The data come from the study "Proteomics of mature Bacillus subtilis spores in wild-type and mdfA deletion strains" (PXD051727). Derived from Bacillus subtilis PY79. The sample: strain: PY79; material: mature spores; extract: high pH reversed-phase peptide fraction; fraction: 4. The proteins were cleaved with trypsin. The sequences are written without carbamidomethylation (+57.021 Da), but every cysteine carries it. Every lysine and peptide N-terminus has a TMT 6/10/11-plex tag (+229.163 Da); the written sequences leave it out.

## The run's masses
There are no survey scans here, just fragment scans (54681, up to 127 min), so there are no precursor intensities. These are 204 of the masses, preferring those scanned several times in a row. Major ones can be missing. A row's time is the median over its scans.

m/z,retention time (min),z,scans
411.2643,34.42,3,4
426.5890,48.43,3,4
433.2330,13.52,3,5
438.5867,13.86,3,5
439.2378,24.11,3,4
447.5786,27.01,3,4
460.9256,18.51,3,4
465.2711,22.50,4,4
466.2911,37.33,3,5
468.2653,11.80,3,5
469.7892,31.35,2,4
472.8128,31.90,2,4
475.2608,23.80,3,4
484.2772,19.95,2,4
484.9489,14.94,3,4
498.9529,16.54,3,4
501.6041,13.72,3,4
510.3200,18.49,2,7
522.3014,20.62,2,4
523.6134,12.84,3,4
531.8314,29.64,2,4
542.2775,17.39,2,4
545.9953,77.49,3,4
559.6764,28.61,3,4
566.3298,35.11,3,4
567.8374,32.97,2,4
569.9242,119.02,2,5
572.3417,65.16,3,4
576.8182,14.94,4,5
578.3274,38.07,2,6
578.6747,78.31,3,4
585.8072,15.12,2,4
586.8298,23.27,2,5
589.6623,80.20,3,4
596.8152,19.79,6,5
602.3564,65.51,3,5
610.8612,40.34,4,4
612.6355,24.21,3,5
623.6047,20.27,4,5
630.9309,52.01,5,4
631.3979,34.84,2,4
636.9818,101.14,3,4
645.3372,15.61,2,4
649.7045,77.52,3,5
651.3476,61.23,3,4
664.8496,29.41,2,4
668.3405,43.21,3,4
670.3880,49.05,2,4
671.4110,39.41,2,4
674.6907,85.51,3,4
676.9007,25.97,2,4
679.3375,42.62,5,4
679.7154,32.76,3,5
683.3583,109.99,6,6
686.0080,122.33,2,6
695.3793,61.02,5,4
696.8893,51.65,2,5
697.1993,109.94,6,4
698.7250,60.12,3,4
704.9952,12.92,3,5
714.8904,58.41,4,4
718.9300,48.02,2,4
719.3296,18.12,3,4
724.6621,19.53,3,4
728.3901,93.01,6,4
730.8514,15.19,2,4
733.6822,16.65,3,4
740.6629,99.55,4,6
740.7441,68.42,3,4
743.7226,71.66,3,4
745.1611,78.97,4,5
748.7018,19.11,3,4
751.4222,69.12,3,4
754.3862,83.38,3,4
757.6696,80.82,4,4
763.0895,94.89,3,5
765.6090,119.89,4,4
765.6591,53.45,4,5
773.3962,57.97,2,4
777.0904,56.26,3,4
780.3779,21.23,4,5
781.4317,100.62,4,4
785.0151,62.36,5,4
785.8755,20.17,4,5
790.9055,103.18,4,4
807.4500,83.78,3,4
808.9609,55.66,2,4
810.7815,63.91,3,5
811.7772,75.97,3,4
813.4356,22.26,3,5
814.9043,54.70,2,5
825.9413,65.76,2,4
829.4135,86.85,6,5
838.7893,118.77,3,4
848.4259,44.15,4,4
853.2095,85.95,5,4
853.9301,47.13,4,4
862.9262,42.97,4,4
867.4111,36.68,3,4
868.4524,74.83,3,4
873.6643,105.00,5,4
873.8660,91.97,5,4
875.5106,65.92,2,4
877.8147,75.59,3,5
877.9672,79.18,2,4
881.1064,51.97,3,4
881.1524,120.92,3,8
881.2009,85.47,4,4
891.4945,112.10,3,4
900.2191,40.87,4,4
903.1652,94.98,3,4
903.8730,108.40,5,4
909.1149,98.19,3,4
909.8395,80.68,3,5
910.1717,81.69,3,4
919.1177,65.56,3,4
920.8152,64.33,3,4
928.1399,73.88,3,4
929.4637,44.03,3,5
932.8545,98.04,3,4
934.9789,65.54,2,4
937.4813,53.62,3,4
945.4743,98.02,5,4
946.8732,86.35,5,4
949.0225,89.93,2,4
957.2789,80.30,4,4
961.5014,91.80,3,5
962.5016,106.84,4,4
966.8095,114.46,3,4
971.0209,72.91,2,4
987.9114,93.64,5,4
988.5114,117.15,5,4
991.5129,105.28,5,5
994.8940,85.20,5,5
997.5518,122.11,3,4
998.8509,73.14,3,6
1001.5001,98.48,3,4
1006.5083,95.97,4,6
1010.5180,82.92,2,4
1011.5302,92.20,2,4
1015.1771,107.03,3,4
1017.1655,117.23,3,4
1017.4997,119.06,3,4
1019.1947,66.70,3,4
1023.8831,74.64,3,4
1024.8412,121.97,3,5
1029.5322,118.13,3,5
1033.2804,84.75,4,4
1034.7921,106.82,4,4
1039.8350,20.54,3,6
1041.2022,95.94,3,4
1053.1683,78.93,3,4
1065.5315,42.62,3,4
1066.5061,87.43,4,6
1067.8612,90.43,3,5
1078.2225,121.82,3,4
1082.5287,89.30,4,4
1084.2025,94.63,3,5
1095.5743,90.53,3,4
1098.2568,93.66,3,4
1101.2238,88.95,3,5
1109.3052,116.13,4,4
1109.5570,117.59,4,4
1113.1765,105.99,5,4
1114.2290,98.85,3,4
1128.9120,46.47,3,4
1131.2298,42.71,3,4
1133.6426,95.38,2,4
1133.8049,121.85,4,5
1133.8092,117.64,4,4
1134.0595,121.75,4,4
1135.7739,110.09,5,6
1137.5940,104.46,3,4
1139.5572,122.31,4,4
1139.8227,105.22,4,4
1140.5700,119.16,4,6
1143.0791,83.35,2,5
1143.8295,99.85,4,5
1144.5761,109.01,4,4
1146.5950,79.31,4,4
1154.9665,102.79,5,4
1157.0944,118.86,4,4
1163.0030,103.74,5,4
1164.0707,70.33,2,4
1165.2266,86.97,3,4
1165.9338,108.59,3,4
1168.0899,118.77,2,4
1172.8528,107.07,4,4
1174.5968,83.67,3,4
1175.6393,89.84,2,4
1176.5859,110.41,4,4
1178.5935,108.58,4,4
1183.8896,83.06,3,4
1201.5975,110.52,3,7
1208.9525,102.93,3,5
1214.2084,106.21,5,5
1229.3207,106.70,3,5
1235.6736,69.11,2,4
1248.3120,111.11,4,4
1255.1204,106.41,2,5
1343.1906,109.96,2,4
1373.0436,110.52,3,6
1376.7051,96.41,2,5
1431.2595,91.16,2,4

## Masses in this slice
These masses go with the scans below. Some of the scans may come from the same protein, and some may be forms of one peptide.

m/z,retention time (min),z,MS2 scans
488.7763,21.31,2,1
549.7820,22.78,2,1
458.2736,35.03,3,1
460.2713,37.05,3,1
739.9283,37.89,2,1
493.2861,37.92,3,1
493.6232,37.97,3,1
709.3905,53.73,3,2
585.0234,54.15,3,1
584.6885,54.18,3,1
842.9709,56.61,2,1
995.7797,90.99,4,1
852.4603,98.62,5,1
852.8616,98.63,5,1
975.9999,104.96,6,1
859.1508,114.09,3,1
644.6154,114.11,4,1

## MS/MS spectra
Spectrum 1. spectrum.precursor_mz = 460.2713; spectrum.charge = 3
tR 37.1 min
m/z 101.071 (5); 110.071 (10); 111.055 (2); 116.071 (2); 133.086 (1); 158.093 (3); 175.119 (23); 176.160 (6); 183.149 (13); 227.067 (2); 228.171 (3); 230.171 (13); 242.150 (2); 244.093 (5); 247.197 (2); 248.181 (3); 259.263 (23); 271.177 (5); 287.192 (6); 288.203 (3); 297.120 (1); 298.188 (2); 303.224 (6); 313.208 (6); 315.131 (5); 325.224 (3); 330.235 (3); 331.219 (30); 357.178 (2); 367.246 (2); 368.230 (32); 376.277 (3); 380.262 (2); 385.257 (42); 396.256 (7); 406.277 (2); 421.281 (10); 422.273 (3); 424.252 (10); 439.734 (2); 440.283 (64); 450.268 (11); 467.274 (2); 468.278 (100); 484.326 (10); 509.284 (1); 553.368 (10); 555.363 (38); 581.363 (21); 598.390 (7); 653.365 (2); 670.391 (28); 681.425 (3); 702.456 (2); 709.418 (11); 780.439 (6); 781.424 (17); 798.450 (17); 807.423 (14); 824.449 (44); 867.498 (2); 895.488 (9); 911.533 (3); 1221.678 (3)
Likeliest peptide: THLQDAVPIR, probability 99%
Protein: Aspartate ammonia-lyase (ansB, P26899)
Assigned peaks:
175.119 → y1
288.203 → y2
385.257 → y3
484.326 → y4
555.363 → y5
670.391 → y6
798.450 → y7
911.533 → y8
331.219 → b1
468.278 → b2
581.363 → b3
709.418 → b4
824.449 → b5
895.488 → b6
158.093 → y1-NH3
271.177 → y2-NH3
367.246 → y3-H2O
368.230 → y3-NH3
653.365 → y6-NH3
780.439 → y7-H2O
781.424 → y7-NH3
450.268 → b2-H2O
807.423 → b5-NH3
439.734 → b6-NH3 2+
303.224 → a1
440.283 → a2
553.368 → a3
681.425 → a4
242.150 → internal LQ
244.093 → internal QD
315.131 → internal QDA
357.178 → internal LQD
101.071 → Q immonium
110.071 → H immonium
230.171 → whole tag

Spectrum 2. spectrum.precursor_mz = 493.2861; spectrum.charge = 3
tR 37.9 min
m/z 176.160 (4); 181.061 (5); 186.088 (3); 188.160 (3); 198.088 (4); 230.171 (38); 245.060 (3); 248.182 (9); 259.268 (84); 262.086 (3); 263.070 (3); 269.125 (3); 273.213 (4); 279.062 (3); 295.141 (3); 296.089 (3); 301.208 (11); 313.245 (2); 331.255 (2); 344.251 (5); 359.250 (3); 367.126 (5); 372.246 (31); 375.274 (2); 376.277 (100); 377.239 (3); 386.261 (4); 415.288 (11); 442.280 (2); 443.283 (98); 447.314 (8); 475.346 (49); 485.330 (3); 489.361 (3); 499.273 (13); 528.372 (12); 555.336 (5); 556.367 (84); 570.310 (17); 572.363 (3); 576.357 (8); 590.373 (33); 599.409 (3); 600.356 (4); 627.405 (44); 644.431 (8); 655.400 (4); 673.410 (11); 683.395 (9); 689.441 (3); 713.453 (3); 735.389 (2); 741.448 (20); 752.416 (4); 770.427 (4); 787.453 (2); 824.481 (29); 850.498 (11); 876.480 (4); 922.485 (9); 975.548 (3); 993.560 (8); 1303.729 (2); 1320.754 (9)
Likeliest peptide: AAALANM[Oxidation]DVK, probability 99%
Protein: Aspartate ammonia-lyase (ansB, P26899)
Assigned peaks:
376.277 → y1
475.346 → y2
590.373 → y3
922.485 → y6
301.208 → b1
372.246 → b2
443.283 → b3
556.367 → b4
627.405 → b5
741.448 → b6
359.250 → y1-NH3
572.363 → y3-H2O
673.410 → y4-CH4SO
787.453 → y5-CH4SO
824.481 → b7-CH4SO
273.213 → a1
344.251 → a2
415.288 → a3
528.372 → a4
599.409 → a5
713.453 → a6
186.088 → internal AN
262.086 → internal NM[Oxidation]
263.070 → internal M[Oxidation]D
230.171 → whole tag

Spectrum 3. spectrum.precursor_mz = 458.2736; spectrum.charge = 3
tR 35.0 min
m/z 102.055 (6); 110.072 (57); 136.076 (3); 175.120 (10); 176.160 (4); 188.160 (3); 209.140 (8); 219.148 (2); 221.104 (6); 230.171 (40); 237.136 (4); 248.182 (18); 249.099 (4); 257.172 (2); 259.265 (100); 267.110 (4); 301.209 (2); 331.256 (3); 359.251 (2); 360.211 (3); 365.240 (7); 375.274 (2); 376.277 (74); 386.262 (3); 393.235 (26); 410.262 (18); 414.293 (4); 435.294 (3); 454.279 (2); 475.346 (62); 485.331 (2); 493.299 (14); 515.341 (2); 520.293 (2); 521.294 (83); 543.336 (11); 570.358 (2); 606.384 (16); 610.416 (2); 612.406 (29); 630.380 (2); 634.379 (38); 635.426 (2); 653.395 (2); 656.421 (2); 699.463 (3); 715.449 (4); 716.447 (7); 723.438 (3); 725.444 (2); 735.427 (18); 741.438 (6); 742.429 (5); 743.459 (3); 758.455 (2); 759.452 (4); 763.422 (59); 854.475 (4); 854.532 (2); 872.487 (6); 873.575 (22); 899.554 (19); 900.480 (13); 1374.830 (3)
Likeliest peptide: ALEIM[Oxidation]GHK, probability 99%
Protein: Aspartate ammonia-lyase (ansB, P26899)
Assigned peaks:
376.277 → y1
257.172 → y2 2+
570.358 → y3
301.209 → b1
414.293 → b2
543.336 → b3
656.421 → b4
359.251 → y1-NH3
653.395 → y4-CH4SO
515.341 → a3
102.055 → E immonium
110.072 → H immonium
230.171 → whole tag

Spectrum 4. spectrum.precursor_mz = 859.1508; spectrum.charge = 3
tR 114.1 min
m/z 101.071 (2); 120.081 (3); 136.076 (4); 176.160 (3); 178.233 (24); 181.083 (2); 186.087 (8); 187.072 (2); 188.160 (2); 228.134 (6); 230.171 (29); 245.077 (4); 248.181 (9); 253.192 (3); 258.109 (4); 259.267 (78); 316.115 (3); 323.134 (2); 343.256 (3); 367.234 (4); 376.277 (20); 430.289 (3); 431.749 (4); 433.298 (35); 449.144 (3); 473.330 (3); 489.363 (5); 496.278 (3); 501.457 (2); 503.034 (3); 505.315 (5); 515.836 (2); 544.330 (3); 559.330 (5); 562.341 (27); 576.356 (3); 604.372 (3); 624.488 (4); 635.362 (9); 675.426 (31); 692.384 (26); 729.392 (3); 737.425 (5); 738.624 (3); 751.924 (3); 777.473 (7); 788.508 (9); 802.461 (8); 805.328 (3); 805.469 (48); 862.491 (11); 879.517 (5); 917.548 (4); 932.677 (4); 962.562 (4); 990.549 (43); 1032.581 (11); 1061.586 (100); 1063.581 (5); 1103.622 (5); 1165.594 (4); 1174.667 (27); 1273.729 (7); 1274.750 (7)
Likeliest peptide: LYEGIGQAIVQAADEILEGK, probability 99%
Protein: Aspartate ammonia-lyase (ansB, P26899)
Assigned peaks:
376.277 → y1
433.298 → y2
562.341 → y3
675.426 → y4
788.508 → y5
917.548 → y6
1032.581 → y7
1103.622 → y8
343.256 → b1
635.362 → b3
692.384 → b4
805.469 → b5
862.491 → b6
990.549 → b7
1061.586 → b8
1174.667 → b9
1273.729 → b10
544.330 → y3-H2O
777.473 → a5
186.087 → internal GQ
187.072 → internal EG
228.134 → internal VQ
245.077 → internal DE
258.109 → internal AAD
316.115 → internal ADE
101.071 → Q immonium
136.076 → Y immonium
230.171 → whole tag

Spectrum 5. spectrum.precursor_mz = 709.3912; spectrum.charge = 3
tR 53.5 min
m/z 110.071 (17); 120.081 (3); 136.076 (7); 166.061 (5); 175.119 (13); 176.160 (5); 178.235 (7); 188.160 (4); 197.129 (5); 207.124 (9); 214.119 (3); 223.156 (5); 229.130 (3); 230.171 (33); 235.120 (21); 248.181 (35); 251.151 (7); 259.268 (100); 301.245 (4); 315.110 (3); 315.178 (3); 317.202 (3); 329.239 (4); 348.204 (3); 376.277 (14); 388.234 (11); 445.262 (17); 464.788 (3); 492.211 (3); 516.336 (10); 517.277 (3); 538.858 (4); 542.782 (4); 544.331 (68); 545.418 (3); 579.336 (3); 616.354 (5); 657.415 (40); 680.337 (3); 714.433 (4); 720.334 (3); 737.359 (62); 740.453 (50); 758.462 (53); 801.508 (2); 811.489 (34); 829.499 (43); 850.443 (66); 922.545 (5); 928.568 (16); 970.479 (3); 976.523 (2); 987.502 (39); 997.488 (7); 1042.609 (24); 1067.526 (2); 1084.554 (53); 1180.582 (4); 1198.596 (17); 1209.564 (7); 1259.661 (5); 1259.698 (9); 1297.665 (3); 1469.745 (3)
Likeliest peptide: SAGVITAVNPHLGYEAAAR, probability 99%
Protein: Aspartate ammonia-lyase (ansB, P26899)
Assigned peaks:
175.119 → y1
517.277 → y5
680.337 → y6
737.359 → y7
850.443 → y8
987.502 → y9
1084.554 → y10
542.782 → y10 2+
1198.596 → y11
1297.665 → y12
1469.745 → y14
317.202 → b1
445.262 → b3
544.331 → b4
657.415 → b5
758.462 → b6
829.499 → b7
928.568 → b8
1042.609 → b9
976.523 → b18 2+
229.130 → y2-NH3
720.334 → y7-NH3
970.479 → y9-NH3
1067.526 → y10-NH3
1180.582 → y11-H2O
740.453 → b6-H2O
811.489 → b7-H2O
1259.698 → b11-NH3
516.336 → a4
801.508 → a7
207.124 → internal PH-CO
214.119 → internal VN
223.156 → internal HL-CO
235.120 → internal PH
251.151 → internal HL
348.204 → internal PHL
110.071 → H immonium
136.076 → Y immonium
230.171 → whole tag

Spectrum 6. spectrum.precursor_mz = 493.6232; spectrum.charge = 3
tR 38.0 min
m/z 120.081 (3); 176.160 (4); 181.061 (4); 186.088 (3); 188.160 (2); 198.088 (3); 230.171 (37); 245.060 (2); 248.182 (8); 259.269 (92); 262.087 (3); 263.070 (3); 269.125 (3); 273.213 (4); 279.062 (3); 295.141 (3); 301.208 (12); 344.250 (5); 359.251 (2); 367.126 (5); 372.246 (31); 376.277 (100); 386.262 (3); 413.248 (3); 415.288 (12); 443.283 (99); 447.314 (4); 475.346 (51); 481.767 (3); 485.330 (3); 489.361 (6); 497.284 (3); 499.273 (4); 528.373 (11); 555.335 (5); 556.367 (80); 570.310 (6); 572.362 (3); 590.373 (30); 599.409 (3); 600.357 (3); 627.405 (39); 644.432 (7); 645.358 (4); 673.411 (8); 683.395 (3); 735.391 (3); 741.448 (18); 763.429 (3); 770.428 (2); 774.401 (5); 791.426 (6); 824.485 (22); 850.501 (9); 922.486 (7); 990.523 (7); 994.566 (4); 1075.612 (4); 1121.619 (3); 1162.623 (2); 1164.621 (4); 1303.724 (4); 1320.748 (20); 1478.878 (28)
Likeliest peptide: AAALANM[Oxidation]DVK selected as M+1, probability 99%
Protein: Aspartate ammonia-lyase (ansB, P26899)
Assigned peaks:
376.277 → y1
475.346 → y2
590.373 → y3
922.486 → y6
301.208 → b1
372.246 → b2
443.283 → b3
556.367 → b4
627.405 → b5
741.448 → b6
359.251 → y1-NH3
572.362 → y3-H2O
673.411 → y4-CH4SO
824.485 → b7-CH4SO
273.213 → a1
344.250 → a2
415.288 → a3
528.373 → a4
599.409 → a5
186.088 → internal AN
262.087 → internal NM[Oxidation]
263.070 → internal M[Oxidation]D
230.171 → whole tag

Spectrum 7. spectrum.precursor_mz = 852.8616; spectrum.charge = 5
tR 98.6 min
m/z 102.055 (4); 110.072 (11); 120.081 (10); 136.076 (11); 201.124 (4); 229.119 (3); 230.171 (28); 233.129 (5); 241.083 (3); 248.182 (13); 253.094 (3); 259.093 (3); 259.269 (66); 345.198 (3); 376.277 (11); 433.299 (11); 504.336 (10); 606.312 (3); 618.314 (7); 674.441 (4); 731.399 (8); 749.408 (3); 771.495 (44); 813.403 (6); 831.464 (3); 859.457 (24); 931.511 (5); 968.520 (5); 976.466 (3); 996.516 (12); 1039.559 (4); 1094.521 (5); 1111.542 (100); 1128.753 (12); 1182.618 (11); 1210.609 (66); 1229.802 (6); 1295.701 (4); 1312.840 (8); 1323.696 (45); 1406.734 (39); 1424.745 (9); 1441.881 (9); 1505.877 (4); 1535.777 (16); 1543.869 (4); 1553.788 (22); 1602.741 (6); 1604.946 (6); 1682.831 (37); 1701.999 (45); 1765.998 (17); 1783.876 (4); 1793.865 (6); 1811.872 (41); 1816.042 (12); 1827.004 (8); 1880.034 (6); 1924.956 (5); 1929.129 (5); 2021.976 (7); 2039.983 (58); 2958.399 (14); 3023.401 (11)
Likeliest peptide: DLCLQHDVLTEEELDIILNPYEM[Oxidation]TKPGIAGK selected as M+2, probability 98%
Protein: Aspartate ammonia-lyase (ansB, P26899)
Assigned peaks:
376.277 → y1
433.299 → y2
504.336 → y3
674.441 → y5
771.495 → y6
1128.753 → y7
1229.802 → y8
1505.877 → y10
1765.998 → y12
1880.034 → y13
345.198 → b1
618.314 → b3
731.399 → b4
859.457 → b5
996.516 → b6
1111.542 → b7
1210.609 → b8
1323.696 → b9
1424.745 → b10
1553.788 → b11
1682.831 → b12
1811.872 → b13
1924.956 → b14
2039.983 → b15
1312.840 → y9-CH4SO
1441.881 → y10-CH4SO
1604.946 → y11-CH4SO
1701.999 → y12-CH4SO
1816.042 → y13-CH4SO
931.511 → y13-H2O 2+
1929.129 → y14-CH4SO
1094.521 → b7-NH3
1406.734 → b10-H2O
1535.777 → b11-H2O
1793.865 → b13-H2O
2021.976 → b15-H2O
831.464 → a5
968.520 → a6
1182.618 → a8
1295.701 → a9
1783.876 → a13
201.124 → internal LD-CO
229.119 → internal LD
241.083 → internal EE-H2O
253.094 → internal HD
259.093 → internal EE
102.055 → E immonium
110.072 → H immonium
136.076 → Y immonium
230.171 → whole tag

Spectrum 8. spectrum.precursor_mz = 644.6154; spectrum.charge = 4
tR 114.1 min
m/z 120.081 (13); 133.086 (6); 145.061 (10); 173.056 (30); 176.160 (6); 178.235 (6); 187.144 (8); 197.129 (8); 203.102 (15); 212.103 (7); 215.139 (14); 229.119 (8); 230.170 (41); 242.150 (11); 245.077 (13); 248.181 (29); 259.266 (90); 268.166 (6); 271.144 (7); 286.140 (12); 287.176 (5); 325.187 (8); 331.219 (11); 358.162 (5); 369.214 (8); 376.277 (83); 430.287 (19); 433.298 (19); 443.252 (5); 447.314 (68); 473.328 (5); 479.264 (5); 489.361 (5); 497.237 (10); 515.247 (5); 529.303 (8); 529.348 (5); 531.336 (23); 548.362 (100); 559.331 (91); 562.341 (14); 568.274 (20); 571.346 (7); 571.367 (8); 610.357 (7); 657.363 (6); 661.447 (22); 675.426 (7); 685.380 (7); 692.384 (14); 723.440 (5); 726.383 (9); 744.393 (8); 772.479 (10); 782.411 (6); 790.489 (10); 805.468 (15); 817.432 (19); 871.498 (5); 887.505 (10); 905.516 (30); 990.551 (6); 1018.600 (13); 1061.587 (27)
The same neutral mass as scan 4, in a different charge state and at about the same time. Recurring here: scan 4's b4, b5, b7, b8, y1, y2, y3 and y4.
Likeliest peptide: LYEGIGQAIVQAADEILEGK, probability 90%
Protein: Aspartate ammonia-lyase (ansB, P26899)
Assigned peaks:
376.277 → y1
433.298 → y2
562.341 → y3
675.426 → y4
692.384 → b4
805.468 → b5
990.551 → b7
1061.587 → b8
230.170 → whole tag

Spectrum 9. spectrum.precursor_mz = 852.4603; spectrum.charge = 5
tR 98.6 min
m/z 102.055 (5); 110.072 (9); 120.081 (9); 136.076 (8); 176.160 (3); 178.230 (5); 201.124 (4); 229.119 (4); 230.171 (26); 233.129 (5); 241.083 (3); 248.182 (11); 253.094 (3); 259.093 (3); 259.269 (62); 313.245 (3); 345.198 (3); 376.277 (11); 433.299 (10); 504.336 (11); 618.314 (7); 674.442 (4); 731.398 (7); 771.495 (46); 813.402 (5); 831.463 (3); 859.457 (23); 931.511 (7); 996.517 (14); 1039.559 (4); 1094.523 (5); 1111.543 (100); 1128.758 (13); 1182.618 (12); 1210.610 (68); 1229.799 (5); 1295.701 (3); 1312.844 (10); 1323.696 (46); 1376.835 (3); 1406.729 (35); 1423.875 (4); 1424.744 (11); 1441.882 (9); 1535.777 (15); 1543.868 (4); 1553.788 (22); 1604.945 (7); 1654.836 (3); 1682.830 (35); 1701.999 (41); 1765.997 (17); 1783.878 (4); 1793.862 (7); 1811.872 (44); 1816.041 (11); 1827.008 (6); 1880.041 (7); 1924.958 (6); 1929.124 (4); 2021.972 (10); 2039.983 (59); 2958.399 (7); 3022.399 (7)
Likeliest peptide: DLCLQHDVLTEEELDIILNPYEM[Oxidation]TKPGIAGK, probability 99%
Protein: Aspartate ammonia-lyase (ansB, P26899)
Assigned peaks:
376.277 → y1
433.299 → y2
504.336 → y3
674.442 → y5
771.495 → y6
1128.758 → y7
1229.799 → y8
1376.835 → y9
1765.997 → y12
1880.041 → y13
345.198 → b1
618.314 → b3
731.398 → b4
859.457 → b5
996.517 → b6
1111.543 → b7
1210.610 → b8
1323.696 → b9
1424.744 → b10
1553.788 → b11
1682.830 → b12
1811.872 → b13
1924.958 → b14
2039.983 → b15
1312.844 → y9-CH4SO
1441.882 → y10-CH4SO
1604.945 → y11-CH4SO
1701.999 → y12-CH4SO
1816.041 → y13-CH4SO
931.511 → y13-H2O 2+
1929.124 → y14-CH4SO
1094.523 → b7-NH3
1406.729 → b10-H2O
1535.777 → b11-H2O
1793.862 → b13-H2O
2021.972 → b15-H2O
831.463 → a5
1182.618 → a8
1295.701 → a9
1654.836 → a12
1783.878 → a13
201.124 → internal LD-CO
229.119 → internal LD
241.083 → internal EE-H2O
253.094 → internal HD
259.093 → internal EE
102.055 → E immonium
110.072 → H immonium
136.076 → Y immonium
230.171 → whole tag

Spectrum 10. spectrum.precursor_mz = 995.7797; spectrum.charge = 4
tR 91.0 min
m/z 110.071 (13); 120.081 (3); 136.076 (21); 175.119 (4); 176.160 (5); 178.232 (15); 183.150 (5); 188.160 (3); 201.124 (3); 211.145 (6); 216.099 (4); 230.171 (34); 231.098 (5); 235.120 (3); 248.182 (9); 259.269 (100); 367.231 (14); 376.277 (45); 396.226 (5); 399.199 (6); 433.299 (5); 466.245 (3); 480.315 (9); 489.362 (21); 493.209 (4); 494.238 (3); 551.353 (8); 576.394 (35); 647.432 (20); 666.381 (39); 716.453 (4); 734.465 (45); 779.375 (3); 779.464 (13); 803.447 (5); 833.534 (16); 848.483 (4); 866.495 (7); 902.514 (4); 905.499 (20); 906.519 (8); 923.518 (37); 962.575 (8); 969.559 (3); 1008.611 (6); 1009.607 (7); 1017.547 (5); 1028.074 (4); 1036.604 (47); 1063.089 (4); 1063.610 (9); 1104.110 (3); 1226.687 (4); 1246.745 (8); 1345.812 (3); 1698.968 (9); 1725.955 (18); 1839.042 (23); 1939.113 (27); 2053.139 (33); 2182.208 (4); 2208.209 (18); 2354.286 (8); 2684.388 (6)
Likeliest peptide: HLADISGLPLVGADHLVDATQNTDAYTEVSASLK, probability 99%
Protein: Aspartate ammonia-lyase (ansB, P26899)
Assigned peaks:
376.277 → y1
489.362 → y2
576.394 → y3
647.432 → y4
734.465 → y5
833.534 → y6
962.575 → y7
1226.687 → y9
367.231 → b1
480.315 → b2
551.353 → b3
666.381 → b4
779.464 → b5
866.495 → b6
923.518 → b7
1036.604 → b8
1246.745 → b10
1345.812 → b11
1725.955 → b15
1839.042 → b16
969.559 → b17 2+
2053.139 → b18
716.453 → y5-H2O
848.483 → b6-H2O
1104.110 → b20-H2O 2+
1008.611 → a8
183.150 → internal LP-CO
201.124 → internal IS
211.145 → internal LP
216.099 → internal NT
231.098 → internal TE
110.071 → H immonium
136.076 → Y immonium
230.171 → whole tag
1009.607 → a8 isotope

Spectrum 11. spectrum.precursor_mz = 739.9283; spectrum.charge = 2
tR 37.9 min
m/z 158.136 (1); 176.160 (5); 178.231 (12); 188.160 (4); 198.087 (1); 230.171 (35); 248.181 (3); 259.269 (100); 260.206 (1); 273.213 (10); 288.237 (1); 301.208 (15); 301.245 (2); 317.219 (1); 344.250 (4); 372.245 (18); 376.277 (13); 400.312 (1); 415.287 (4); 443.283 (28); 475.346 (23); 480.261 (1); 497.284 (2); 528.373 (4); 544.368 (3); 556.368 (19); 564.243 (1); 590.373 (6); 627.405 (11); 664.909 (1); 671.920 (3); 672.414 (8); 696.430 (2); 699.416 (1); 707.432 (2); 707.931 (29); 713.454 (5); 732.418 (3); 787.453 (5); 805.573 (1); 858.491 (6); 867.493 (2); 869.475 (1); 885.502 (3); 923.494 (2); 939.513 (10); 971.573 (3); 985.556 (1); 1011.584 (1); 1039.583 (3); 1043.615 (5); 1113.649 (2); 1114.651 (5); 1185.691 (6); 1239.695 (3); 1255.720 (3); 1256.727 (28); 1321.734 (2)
Likeliest peptide: AAALANM[Oxidation]DVK selected as M+1, probability 99%
Protein: Aspartate ammonia-lyase (ansB, P26899)
Assigned peaks:
376.277 → y1
475.346 → y2
590.373 → y3
301.208 → b1
372.245 → b2
443.283 → b3
556.368 → b4
627.405 → b5
787.453 → y5-CH4SO
858.491 → y6-CH4SO
971.573 → y7-CH4SO
1113.649 → y9-CH4SO
939.513 → b8-CH4SO
273.213 → a1
344.250 → a2
415.287 → a3
528.373 → a4
707.432 → precursor-CH4SO 2+
230.171 → whole tag
707.931 → precursor-CH4SO 2+ isotope
1114.651 → y9-CH4SO isotope

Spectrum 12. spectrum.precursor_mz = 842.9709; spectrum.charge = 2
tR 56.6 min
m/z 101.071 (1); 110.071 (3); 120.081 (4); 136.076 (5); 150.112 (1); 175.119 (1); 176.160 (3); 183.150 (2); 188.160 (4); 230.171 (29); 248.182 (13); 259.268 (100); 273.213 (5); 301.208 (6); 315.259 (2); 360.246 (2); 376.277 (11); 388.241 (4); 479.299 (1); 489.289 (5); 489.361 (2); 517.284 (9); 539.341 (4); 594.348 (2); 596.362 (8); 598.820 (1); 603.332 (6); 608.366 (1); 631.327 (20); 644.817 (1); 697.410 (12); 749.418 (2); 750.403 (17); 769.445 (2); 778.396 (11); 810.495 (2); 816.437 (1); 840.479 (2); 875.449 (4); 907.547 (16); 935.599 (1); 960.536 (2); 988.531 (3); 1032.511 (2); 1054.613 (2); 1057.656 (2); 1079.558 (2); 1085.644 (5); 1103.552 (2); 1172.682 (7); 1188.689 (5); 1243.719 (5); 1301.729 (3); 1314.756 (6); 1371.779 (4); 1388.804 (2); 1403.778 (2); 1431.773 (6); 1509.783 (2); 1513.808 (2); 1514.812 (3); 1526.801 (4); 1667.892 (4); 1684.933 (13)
Likeliest peptide: ASENFPITGYK, probability 99%
Protein: Aspartate ammonia-lyase (ansB, P26899)
Assigned peaks:
376.277 → y1
539.341 → y2
596.362 → y3
697.410 → y4
810.495 → y5
907.547 → y6
1054.613 → y7
301.208 → b1
388.241 → b2
517.284 → b3
631.327 → b4
778.396 → b5
875.449 → b6
988.531 → b7
273.213 → a1
360.246 → a2
489.289 → a3
603.332 → a4
750.403 → a5
960.536 → a7
1684.933 → precursor
120.081 → F immonium
136.076 → Y immonium
230.171 → whole tag
Probable second peptide in the scan: KQNQQSAAGQGQFGTEFASETNAQQVR (4+, m/z 842.93): y1 175.119, y7 816.437, y9 1032.511, b5 1085.644, y10 1103.552, b6 1172.682, b7 1243.719, b8 1314.756, b9 1371.779

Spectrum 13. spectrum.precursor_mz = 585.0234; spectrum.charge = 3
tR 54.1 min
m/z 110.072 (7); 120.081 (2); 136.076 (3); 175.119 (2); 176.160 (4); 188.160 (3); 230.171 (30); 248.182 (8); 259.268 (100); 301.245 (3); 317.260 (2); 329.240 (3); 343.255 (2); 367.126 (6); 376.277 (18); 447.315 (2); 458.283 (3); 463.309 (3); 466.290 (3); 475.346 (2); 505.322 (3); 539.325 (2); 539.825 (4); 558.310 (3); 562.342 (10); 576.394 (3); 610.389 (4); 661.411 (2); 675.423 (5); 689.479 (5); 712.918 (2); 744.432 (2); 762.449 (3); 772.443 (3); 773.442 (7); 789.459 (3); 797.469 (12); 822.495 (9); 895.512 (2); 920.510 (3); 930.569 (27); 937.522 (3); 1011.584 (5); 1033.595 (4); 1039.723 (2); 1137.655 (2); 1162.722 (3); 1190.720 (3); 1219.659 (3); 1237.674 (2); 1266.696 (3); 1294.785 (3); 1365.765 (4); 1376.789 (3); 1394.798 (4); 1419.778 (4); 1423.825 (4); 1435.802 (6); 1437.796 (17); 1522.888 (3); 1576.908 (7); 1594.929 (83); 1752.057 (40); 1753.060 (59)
Likeliest peptide: VEKDFLGEK selected as M+1, probability 99%
Protein: Aspartate ammonia-lyase (ansB, P26899)
Assigned peaks:
376.277 → y1
505.322 → y2
562.342 → y3
675.423 → y4
822.495 → y5
937.522 → y6
1294.785 → y7
1423.825 → y8
329.240 → b1
458.283 → b2
930.569 → b4
539.325 → b5 2+
1190.720 → b6
1376.789 → b8
301.245 → a1
1162.722 → a6
1752.057 → precursor
120.081 → F immonium
230.171 → whole tag
539.825 → b5 2+ isotope
1753.060 → precursor isotope

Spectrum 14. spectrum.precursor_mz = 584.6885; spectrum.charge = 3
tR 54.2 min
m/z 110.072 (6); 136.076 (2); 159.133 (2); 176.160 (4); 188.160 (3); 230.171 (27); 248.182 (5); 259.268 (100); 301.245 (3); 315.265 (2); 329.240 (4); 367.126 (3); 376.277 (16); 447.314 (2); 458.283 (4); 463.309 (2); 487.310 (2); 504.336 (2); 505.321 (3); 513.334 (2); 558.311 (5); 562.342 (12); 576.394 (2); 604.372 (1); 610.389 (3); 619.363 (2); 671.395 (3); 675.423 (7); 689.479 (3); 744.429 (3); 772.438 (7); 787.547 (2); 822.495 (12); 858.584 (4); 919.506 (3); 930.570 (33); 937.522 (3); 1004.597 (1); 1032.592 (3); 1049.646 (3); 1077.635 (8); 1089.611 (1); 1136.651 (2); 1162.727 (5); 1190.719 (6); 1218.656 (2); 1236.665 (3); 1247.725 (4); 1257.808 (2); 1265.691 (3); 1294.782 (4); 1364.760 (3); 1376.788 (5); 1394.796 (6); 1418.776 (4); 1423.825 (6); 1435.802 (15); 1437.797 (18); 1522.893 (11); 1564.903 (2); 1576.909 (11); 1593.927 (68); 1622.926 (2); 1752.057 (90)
Likeliest peptide: VEKDFLGEK, probability 99%
Protein: Aspartate ammonia-lyase (ansB, P26899)
Assigned peaks:
376.277 → y1
505.321 → y2
562.342 → y3
675.423 → y4
822.495 → y5
937.522 → y6
1294.782 → y7
1423.825 → y8
329.240 → b1
458.283 → b2
930.570 → b4
1077.635 → b5
1190.719 → b6
1376.788 → b8
487.310 → y2-H2O
919.506 → y6-H2O
301.245 → a1
787.547 → a3
1049.646 → a5
1162.727 → a6
1752.057 → precursor
230.171 → whole tag

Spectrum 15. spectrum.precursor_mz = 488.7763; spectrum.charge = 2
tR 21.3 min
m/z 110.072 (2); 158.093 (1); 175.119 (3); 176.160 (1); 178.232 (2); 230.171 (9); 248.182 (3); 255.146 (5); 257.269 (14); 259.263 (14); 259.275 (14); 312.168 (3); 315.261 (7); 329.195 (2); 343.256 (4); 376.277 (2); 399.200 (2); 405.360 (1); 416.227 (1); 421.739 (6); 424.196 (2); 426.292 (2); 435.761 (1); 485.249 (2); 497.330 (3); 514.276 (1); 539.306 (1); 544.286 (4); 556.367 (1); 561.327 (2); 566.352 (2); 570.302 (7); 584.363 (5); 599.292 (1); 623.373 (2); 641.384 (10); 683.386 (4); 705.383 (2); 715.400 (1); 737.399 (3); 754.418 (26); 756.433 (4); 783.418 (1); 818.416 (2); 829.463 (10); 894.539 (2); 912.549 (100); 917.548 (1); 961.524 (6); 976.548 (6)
Likeliest peptide: LM[Oxidation]ASGPR, probability 90%
Protein: Aspartate ammonia-lyase (ansB, P26899)
Assigned peaks:
175.119 → y1
329.195 → y3
416.227 → y4
343.256 → b1
561.327 → b3
705.383 → b5
158.093 → y1-NH3
255.146 → y2-NH3
312.168 → y3-NH3
399.200 → y4-NH3
570.302 → y6-CH4SO
426.292 → b2-CH4SO
497.330 → b3-CH4SO
584.363 → b4-CH4SO
641.384 → b5-CH4SO
315.261 → a1
976.548 → precursor
230.171 → whole tag

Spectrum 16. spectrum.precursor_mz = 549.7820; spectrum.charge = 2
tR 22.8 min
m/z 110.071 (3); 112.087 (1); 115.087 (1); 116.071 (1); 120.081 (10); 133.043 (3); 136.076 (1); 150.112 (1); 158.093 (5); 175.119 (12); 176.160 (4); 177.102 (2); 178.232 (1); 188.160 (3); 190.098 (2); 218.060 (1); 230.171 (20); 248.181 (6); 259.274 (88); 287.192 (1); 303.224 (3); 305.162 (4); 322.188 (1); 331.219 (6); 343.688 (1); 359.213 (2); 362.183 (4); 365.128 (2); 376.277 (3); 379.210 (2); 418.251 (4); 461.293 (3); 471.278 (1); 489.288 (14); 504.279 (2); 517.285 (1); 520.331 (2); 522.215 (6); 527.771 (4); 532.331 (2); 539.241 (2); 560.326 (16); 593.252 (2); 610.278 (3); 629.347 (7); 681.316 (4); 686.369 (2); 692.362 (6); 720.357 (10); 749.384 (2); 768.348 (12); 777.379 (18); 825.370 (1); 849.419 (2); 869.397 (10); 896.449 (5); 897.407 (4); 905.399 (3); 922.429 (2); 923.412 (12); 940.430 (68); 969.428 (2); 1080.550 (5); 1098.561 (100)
Likeliest peptide: TSAACGFR, probability 99%
Protein: Prespore-specific transcriptional regulator RsfA (rsfA, P39650)
Assigned peaks:
175.119 → y1
322.188 → y2
379.210 → y3
539.241 → y4
610.278 → y5
681.316 → y6
768.348 → y7
331.219 → b1
418.251 → b2
489.288 → b3
560.326 → b4
720.357 → b5
777.379 → b6
158.093 → y1-NH3
305.162 → y2-NH3
362.183 → y3-NH3
522.215 → y4-NH3
593.252 → y5-NH3
471.278 → b3-H2O
303.224 → a1
461.293 → a3
532.331 → a4
692.362 → a5
749.384 → a6
1098.561 → precursor
365.128 → internal CGF
112.087 → R-NH3 immonium
120.081 → F immonium
133.043 → C(cam) immonium
230.171 → whole tag

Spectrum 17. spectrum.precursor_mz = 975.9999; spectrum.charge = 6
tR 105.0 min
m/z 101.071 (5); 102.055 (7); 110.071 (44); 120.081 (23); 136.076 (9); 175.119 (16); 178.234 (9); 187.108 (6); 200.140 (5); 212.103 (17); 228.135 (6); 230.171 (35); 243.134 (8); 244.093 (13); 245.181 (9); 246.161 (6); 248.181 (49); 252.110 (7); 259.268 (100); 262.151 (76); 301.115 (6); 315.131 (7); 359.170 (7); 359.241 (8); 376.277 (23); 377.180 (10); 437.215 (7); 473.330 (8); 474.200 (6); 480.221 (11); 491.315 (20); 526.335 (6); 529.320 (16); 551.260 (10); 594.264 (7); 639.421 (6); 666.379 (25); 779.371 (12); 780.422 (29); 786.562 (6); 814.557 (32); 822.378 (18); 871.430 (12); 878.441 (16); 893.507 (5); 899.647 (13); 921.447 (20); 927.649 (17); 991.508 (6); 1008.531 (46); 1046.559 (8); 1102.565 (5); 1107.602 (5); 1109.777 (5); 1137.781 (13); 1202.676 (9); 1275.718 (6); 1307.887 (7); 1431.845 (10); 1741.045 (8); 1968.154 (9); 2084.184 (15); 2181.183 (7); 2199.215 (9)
Likeliest peptide: unidentified

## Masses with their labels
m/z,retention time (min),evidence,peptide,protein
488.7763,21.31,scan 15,LM[Oxidation]ASGPR,ansB
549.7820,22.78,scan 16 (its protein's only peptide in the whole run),TSAACGFR,rsfA (rests on one peptide)
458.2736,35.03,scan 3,ALEIM[Oxidation]GHK,ansB
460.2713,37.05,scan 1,THLQDAVPIR,ansB
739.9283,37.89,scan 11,AAALANM[Oxidation]DVK selected as M+1,ansB
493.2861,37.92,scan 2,AAALANM[Oxidation]DVK,ansB
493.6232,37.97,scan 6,AAALANM[Oxidation]DVK selected as M+1,ansB
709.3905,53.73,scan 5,SAGVITAVNPHLGYEAAAR,ansB
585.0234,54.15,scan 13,VEKDFLGEK selected as M+1,ansB
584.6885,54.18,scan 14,VEKDFLGEK,ansB
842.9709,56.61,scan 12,ASENFPITGYK,ansB
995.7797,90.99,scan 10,HLADISGLPLVGADHLVDATQNTDAYTEVSASLK,ansB
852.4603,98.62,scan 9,DLCLQHDVLTEEELDIILNPYEM[Oxidation]TKPGIAGK,ansB
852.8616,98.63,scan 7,DLCLQHDVLTEEELDIILNPYEM[Oxidation]TKPGIAGK selected as M+2,ansB
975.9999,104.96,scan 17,not assigned,-
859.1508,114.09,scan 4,LYEGIGQAIVQAADEILEGK,ansB
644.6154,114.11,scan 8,LYEGIGQAIVQAADEILEGK,ansB

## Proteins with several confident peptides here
- Scans 1, 2, 3, 4, 5, 6, 7, 8, 9, 10, 11, 12, 13, 14 and 15: 10 peptides of Aspartate ammonia-lyase (ansB, P26899). These scans cover residues 10-18, 33-43, 58-67, 69-88, 118-125, 190-199, 252-285, 300-306, 408-426 and 440-470 of its 475 residues.